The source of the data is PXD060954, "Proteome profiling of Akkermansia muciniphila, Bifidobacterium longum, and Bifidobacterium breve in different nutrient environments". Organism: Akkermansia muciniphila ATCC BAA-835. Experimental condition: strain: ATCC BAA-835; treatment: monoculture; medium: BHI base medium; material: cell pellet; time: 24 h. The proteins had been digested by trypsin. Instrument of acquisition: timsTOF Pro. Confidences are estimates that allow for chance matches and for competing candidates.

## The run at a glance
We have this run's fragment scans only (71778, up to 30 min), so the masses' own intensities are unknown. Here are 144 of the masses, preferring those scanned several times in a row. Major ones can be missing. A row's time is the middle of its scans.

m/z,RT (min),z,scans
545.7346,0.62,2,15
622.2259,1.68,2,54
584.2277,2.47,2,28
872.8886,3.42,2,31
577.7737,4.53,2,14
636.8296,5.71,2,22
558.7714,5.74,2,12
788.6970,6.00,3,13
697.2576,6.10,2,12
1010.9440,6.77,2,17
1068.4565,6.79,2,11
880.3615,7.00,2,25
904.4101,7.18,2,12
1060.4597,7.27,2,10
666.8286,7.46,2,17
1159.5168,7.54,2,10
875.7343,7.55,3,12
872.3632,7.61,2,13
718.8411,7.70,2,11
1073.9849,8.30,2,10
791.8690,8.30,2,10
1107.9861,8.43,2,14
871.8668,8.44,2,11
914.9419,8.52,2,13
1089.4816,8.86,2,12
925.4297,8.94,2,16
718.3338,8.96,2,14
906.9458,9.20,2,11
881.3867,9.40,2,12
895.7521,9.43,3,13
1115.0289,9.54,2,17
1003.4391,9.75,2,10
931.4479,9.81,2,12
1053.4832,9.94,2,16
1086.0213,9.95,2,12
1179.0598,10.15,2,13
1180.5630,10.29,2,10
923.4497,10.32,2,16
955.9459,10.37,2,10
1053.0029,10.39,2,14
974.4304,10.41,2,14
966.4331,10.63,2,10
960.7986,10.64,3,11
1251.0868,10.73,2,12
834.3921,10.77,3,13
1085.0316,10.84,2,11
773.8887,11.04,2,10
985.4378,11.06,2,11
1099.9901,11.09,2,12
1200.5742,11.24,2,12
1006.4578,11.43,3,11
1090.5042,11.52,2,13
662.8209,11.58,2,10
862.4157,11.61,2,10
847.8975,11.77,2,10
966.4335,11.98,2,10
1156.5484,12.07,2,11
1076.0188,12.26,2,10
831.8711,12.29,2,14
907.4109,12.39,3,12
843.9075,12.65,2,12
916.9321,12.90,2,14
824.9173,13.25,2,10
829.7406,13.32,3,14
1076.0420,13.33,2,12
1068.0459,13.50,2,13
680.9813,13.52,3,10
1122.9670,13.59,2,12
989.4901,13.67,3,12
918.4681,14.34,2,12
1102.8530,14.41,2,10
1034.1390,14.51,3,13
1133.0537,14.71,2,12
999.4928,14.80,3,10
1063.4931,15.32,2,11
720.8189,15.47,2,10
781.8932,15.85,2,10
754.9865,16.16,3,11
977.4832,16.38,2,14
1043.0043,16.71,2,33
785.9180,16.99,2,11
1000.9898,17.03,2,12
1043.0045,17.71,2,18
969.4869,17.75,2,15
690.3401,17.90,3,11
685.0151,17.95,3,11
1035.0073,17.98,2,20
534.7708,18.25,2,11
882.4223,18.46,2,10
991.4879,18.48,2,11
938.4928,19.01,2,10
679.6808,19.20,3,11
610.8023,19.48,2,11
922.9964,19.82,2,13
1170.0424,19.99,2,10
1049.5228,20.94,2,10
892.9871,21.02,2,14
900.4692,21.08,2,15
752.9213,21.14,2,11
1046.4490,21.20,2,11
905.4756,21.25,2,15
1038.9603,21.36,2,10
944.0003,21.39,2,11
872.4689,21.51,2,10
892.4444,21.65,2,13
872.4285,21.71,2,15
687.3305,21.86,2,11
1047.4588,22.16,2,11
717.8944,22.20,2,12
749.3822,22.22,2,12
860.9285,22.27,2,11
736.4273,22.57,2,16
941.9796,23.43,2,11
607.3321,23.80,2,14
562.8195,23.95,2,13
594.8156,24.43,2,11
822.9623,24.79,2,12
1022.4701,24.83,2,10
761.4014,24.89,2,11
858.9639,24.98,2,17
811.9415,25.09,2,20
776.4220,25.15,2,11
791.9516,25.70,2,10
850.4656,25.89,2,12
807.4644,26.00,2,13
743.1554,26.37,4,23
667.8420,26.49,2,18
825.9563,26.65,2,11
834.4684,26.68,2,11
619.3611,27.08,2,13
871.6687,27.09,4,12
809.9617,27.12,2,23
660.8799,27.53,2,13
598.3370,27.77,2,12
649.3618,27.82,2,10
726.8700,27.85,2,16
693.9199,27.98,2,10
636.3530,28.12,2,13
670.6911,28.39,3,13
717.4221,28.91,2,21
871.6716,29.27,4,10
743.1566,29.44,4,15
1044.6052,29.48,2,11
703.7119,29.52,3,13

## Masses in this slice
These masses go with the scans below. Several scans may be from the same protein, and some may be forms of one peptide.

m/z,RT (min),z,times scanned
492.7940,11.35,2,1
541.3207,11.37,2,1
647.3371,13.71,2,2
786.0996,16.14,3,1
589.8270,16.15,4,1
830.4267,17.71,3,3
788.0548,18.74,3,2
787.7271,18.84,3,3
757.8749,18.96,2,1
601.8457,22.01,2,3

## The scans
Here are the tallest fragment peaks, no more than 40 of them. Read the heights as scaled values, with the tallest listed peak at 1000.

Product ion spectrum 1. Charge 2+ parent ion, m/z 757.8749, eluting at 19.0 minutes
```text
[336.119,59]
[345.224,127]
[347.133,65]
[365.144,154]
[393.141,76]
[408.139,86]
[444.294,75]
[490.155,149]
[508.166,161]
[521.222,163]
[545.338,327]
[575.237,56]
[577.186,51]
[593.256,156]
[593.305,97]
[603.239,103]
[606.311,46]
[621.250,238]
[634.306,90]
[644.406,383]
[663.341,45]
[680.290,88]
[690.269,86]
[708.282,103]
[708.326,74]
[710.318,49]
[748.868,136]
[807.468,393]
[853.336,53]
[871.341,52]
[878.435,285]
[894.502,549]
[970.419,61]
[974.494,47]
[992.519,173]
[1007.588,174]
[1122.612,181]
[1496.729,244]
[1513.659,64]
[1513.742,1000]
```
Hits:
  GDGYDLSYVTVAVR, probability 99%
Assigned peaks:
int DGY 336.12
y_3 345.22
a_4 365.14
b_4 393.14
y_4 444.29
b_5-18 490.16
b_5 508.17
y_5 545.34
a_6 593.26
b_6-18 603.24
b_6 621.25
y_6 644.41
y_12-17^2 663.34
a_7 680.29
b_7-18 690.27
b_7 708.28
precursor-18^2 748.87
y_7 807.47
b_8-18 853.34
b_8 871.34
y_8 894.50
b_9 970.42
y_9 1007.59
y_10 1122.61
Likely co-fragmented peptide: YDEILGLDGTPYR, charge 2, m/z 756.37; its peaks: b_3 408.14, b_4 521.22, y_5 593.31, b_5 634.31, y_6 708.33, y_8 878.44

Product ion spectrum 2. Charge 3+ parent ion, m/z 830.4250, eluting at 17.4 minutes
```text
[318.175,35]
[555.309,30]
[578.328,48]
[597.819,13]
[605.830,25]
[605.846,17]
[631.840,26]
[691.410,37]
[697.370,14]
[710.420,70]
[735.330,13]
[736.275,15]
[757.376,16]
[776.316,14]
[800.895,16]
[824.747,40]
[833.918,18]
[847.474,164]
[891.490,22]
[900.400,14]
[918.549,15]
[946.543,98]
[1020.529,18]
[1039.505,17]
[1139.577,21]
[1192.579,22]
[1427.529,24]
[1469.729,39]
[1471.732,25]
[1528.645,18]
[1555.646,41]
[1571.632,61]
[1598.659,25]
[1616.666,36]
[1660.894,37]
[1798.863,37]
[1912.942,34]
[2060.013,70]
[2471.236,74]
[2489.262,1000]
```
Hits:
  KGQVTPVHVYTSGDEAELFLNGK, probability 99%
Assigned peaks:
y_3 318.18
b_10^2 555.31
y_5 578.33
b_11^2 605.83
y_6 691.41
b_7 710.42
precursor-17^3 824.75
b_8 847.47
y_8 891.49
a_9 918.55
b_9 946.54
y_9 1020.53
y_11 1192.58
b_14 1469.73
b_17 1798.86
precursor 2489.26

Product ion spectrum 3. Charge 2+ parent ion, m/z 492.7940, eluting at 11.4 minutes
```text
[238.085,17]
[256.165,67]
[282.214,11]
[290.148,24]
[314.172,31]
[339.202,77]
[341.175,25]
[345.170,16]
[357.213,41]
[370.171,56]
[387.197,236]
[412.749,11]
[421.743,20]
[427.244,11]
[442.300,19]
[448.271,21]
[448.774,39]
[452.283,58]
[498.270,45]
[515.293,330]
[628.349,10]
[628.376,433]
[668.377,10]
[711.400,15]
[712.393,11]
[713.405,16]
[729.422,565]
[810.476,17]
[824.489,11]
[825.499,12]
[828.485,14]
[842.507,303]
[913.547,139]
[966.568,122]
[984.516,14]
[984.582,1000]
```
Hits:
  AALTLKPDR, probability 99%
Assigned peaks:
b_3 256.17
y_2 290.15
b_4-18 339.20
b_4 357.21
y_3-17 370.17
y_3 387.20
y_7-18^2 412.75
y_8-18^2 448.27
b_5-18 452.28
y_4-17 498.27
y_4 515.29
y_5 628.38
y_6-17 712.39
y_6 729.42
b_8 810.48
y_7-18 824.49
y_7 842.51
y_8 913.55
precursor 984.58

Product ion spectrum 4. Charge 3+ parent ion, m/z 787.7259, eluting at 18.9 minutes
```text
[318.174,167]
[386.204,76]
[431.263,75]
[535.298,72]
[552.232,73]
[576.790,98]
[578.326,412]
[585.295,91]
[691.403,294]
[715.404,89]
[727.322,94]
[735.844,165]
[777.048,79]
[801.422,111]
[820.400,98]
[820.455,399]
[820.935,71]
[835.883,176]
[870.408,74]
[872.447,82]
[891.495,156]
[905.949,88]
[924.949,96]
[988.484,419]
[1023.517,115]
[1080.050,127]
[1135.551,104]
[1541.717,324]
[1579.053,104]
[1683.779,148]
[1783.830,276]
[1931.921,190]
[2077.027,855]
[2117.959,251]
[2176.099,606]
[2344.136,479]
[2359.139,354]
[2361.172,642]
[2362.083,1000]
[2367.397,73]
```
Relative to scan 2, this peptide measures about 128.10 Da lighter. Shared peaks include scan 2's y_3, y_5, y_6 and y_8.
Hits:
  GQVTPVHVYTSGDEAELFLNGK, probability 99%
Assigned peaks:
y_3 318.17
b_4 386.20
y_4 431.26
b_11-17^2 576.79
y_5 578.33
b_11^2 585.30
y_6 691.40
b_14-17^2 727.32
b_14^2 735.84
b_8-17 801.42
y_7 820.46
b_16^2 835.88
y_8 891.50
y_18^2 988.48
y_20-17^2 1080.05
y_10 1135.55
b_15 1541.72
b_17 1783.83
y_19 2077.03
y_20 2176.10
precursor 2361.17

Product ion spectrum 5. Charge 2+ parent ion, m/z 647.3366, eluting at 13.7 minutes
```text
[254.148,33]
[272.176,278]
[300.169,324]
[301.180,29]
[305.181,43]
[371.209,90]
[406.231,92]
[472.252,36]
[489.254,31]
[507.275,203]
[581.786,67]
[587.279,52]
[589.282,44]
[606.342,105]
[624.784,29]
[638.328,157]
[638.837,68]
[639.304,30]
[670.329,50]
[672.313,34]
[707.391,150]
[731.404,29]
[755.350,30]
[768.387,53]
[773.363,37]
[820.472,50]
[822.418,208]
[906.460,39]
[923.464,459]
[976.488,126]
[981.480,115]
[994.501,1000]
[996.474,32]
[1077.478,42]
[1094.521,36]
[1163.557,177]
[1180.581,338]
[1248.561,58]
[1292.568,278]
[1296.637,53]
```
Hits:
  IWATDTVTTTGK, probability 99%
Assigned peaks:
a_2 272.18
b_2 300.17
y_3 305.18
b_3 371.21
y_4 406.23
b_4 472.25
y_5 507.28
y_11-18^2 581.79
b_5 587.28
y_6 606.34
precursor-18^2 638.33
y_7 707.39
y_8 822.42
y_9 923.46
y_10-18 976.49
y_10 994.50
y_11-17 1163.56
y_11 1180.58

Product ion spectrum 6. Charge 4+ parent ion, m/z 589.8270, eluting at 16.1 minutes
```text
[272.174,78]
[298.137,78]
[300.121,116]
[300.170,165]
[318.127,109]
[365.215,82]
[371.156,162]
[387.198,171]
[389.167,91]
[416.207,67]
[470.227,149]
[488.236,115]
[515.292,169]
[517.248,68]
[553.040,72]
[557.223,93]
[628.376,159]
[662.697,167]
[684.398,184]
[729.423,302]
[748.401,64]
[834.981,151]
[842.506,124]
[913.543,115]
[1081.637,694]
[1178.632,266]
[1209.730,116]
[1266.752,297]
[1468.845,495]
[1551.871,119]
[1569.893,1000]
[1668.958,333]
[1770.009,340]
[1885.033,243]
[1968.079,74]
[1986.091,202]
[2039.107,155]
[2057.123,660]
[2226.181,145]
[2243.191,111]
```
Compared with scan 5, the neutral mass is about 1062.62 Da heavier. Shared peaks include scan 5's b_2. Moved by the same mass: scan 5's y_4 to 1468.85 (y_14 here), y_5 to 1569.89 (y_15 here), y_6 to 1668.96 (y_16 here), y_7 to 1770.01 (y_17 here), y_8 to 1885.03 (y_18 here).
Hits:
  IWATDTVTTTGKPAALTLKPDR, probability 99%
Assigned peaks:
a_2 272.17
int TDT-18 300.12
b_2 300.17
int TDT 318.13
y_6^2 365.22
y_3 387.20
int ATDT 389.17
y_4 515.29
y_5 628.38
y_19^3 662.70
y_13^2 684.40
y_6 729.42
y_21^3 748.40
y_16^2 834.98
y_7 842.51
y_8 913.54
y_10 1081.64
y_11 1209.73
y_12 1266.75
y_14 1468.85
y_15-18 1551.87
y_15 1569.89
y_16 1668.96
y_17 1770.01
y_18 1885.03
y_19-18 1968.08
y_19 1986.09
y_20-18 2039.11
y_20 2057.12
y_21-17 2226.18
y_21 2243.19

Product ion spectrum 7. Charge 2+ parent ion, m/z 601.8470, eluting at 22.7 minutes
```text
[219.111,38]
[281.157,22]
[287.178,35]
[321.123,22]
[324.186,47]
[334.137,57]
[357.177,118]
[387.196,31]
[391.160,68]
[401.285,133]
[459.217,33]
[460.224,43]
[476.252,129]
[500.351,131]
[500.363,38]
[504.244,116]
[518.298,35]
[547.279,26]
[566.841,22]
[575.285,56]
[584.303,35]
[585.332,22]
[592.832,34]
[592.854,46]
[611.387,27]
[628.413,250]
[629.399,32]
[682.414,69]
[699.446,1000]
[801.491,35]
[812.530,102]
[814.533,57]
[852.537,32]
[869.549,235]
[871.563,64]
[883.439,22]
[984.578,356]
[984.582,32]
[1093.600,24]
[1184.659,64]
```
Hits:
  AFN(deam)GLAQVILR, probability 99%
Assigned peaks:
b_2 219.11
b_3 334.14
int N(deam)GLA 357.18
b_4 391.16
y_3 401.29
y_4 500.35
b_5 504.24
b_6 575.29
precursor-18^2 592.83
y_5-17 611.39
y_5 628.41
y_6-17 682.41
y_6 699.45
y_7 812.53
y_8-17 852.54
y_8 869.55
y_9 984.58

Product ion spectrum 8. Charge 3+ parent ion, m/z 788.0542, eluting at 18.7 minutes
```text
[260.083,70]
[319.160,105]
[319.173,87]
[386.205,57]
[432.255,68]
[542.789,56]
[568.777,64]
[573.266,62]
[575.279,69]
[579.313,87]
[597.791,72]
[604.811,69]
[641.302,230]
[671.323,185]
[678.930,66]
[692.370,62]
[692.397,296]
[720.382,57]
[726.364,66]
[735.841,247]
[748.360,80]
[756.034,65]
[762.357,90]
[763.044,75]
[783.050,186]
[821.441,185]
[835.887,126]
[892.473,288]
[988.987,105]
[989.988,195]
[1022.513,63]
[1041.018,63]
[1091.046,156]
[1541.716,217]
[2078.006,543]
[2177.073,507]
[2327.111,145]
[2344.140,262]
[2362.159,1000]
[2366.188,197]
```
Against scan 4, this peptide measures about 0.98 Da heavier. Recurring here: that scan's b_4, b_14^2, b_15 and b_16^2. Shifted by that mass: that scan's y_3 to 319.16, y_5 to 579.31, y_6 to 692.40, y_7 to 821.44, y_8 to 892.47.
Hits:
  GQVTPVHVYTSGDEAELFLN(deam)GK, probability 85%
Assigned peaks:
y_3 319.16
b_4 386.21
y_10^2 568.78
y_5 579.31
b_12-18^2 604.81
b_13^2 671.32
y_6 692.40
y_20^3 726.36
b_14^2 735.84
b_15-18^2 762.36
y_7 821.44
b_16^2 835.89
y_8 892.47
y_18^2 988.99
b_19^2 1022.51
b_15 1541.72
y_19 2078.01
y_20 2177.07
precursor 2362.16

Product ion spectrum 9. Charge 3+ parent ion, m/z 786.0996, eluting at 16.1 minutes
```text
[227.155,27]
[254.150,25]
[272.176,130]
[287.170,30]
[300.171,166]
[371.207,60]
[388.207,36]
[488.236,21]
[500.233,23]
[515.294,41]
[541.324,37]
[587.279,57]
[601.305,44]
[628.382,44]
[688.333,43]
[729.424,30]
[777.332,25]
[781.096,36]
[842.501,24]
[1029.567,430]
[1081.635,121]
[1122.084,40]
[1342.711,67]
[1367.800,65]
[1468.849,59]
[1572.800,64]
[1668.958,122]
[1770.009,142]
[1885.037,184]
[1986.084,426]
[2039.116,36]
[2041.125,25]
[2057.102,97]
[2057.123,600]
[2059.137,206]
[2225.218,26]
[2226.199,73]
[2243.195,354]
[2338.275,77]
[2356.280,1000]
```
Same neutral mass as scan 6, at another charge and at about the same time. Recurring here: that scan's y_10, y_14, y_16, y_17, y_18, y_19, y_20 and y_21.
Hits:
  IWATDTVTTTGKPAALTLKPDR, probability 99%
Assigned peaks:
a_2 272.18
int TGK 287.17
b_2 300.17
b_3 371.21
y_4 515.29
y_10^2 541.32
b_5 587.28
y_5 628.38
b_6 688.33
y_6 729.42
y_7 842.50
y_10 1081.64
y_13 1367.80
y_14 1468.85
y_16 1668.96
y_17 1770.01
y_18 1885.04
y_19 1986.08
y_20-18 2039.12
y_20 2057.12
y_21 2243.20
precursor 2356.28

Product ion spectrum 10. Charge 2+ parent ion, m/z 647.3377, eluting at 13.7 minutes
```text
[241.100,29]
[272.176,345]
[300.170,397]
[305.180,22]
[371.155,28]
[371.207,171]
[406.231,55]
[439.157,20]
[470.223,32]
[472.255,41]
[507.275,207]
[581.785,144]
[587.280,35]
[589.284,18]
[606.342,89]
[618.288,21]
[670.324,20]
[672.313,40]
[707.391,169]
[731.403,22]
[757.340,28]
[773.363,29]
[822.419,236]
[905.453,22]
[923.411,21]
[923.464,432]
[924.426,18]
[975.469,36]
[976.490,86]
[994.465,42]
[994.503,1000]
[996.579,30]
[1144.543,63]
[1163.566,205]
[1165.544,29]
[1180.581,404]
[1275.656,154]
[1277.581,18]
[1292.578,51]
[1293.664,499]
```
The same precursor as scan 5 and at about the same time. Recurring here: that scan's y_4, y_5, y_6, y_7, y_8, y_9, y_10 and y_11.
Hits:
  IWATDTVTTTGK, probability 99%
Assigned peaks:
a_2 272.18
b_2 300.17
y_3 305.18
b_3 371.21
y_4 406.23
b_4 472.26
y_5 507.28
y_11-18^2 581.79
b_5 587.28
y_6 606.34
b_6-18 670.32
y_7 707.39
y_8 822.42
y_9-18 905.45
y_9 923.46
y_10-18 976.49
y_10 994.50
y_11 1180.58
precursor 1293.66

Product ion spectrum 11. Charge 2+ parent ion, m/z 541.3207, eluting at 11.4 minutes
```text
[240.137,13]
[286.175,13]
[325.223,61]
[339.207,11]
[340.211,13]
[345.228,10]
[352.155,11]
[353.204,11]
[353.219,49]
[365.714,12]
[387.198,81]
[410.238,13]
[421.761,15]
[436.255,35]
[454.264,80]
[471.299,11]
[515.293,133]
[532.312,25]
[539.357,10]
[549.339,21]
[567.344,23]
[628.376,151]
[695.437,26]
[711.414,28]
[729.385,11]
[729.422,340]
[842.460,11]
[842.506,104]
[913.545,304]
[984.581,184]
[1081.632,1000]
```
Against scan 3, the neutral mass is about 97.05 Da heavier. Shared peaks include that scan's y_3, y_4, y_5, y_6, y_7 and y_8. Shifted by that mass: that scan's b_3 to 353.22 (b_4 here), b_4 to 454.26 (b_5 here).
Hits:
  PAALTLKPDR, probability 99%
Assigned peaks:
b_3 240.14
int ALT 286.18
a_4 325.22
b_4 353.22
y_3 387.20
y_7^2 421.76
b_5-18 436.26
b_5 454.26
y_4 515.29
precursor-18^2 532.31
a_6 539.36
b_6-18 549.34
b_6 567.34
y_5 628.38
b_7 695.44
y_6-18 711.41
y_6 729.42
y_7 842.51
y_8 913.55
y_9 984.58
precursor 1081.63

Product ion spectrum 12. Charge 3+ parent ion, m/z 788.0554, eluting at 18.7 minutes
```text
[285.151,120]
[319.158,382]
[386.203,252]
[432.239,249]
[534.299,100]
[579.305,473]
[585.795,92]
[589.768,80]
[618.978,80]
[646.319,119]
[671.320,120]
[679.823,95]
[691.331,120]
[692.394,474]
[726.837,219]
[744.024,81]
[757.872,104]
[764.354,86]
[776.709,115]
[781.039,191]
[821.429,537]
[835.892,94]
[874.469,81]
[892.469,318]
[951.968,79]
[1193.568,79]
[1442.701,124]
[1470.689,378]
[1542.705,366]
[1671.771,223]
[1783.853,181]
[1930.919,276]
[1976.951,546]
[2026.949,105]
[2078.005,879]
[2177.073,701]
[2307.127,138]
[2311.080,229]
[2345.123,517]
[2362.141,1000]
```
Same precursor as scan 8 and at about the same time. The peaks in common include scan 8's b_16^2, y_3, y_5, y_6, y_7, y_8, y_19 and y_20.
Hits:
  GQVTPVHVYTSGDEAELFLN(deam)GK, probability 95%
Assigned peaks:
b_3 285.15
y_3 319.16
b_4 386.20
y_4 432.24
y_5 579.31
b_13^2 671.32
y_13^2 691.33
y_6 692.39
b_14-18^2 726.84
y_14-17^2 764.35
y_7 821.43
b_16^2 835.89
y_8-18 874.47
y_8 892.47
y_11 1193.57
b_14 1470.69
b_17 1783.85
b_18 1930.92
y_18 1976.95
b_19-17 2026.95
y_19 2078.01
y_20 2177.07
precursor 2362.14

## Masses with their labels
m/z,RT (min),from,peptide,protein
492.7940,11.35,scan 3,AALTLKPDR,Glycoside hydrolase family 2 sugar binding (B2UMS6)
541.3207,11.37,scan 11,PAALTLKPDR,Glycoside hydrolase family 2 sugar binding (B2UMS6)
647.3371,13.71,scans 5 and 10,IWATDTVTTTGK,Glycoside hydrolase family 2 sugar binding (B2UMS6)
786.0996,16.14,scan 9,IWATDTVTTTGKPAALTLKPDR,Glycoside hydrolase family 2 sugar binding (B2UMS6)
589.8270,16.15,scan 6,IWATDTVTTTGKPAALTLKPDR,Glycoside hydrolase family 2 sugar binding (B2UMS6)
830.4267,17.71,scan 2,KGQVTPVHVYTSGDEAELFLNGK,Glycoside hydrolase family 2 sugar binding (B2UMS6)
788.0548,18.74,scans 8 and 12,GQVTPVHVYTSGDEAELFLN(deam)GK,Glycoside hydrolase family 2 sugar binding (B2UMS6)
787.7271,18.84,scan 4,GQVTPVHVYTSGDEAELFLNGK,Glycoside hydrolase family 2 sugar binding (B2UMS6)
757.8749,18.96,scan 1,GDGYDLSYVTVAVR,Glycoside hydrolase family 2 sugar binding (B2UMS6)
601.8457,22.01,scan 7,AFN(deam)GLAQVILR,Glycoside hydrolase family 2 sugar binding (B2UMS6)

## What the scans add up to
- Scans 1, 2, 3, 4, 5, 6, 7, 8, 9, 10, 11 and 12: 8 peptides of Glycoside hydrolase family 2 sugar binding (Amuc_0290, B2UMS6). These scans cover residues 797-819, 858-879, 884-897 and 948-958 of its 986 residues.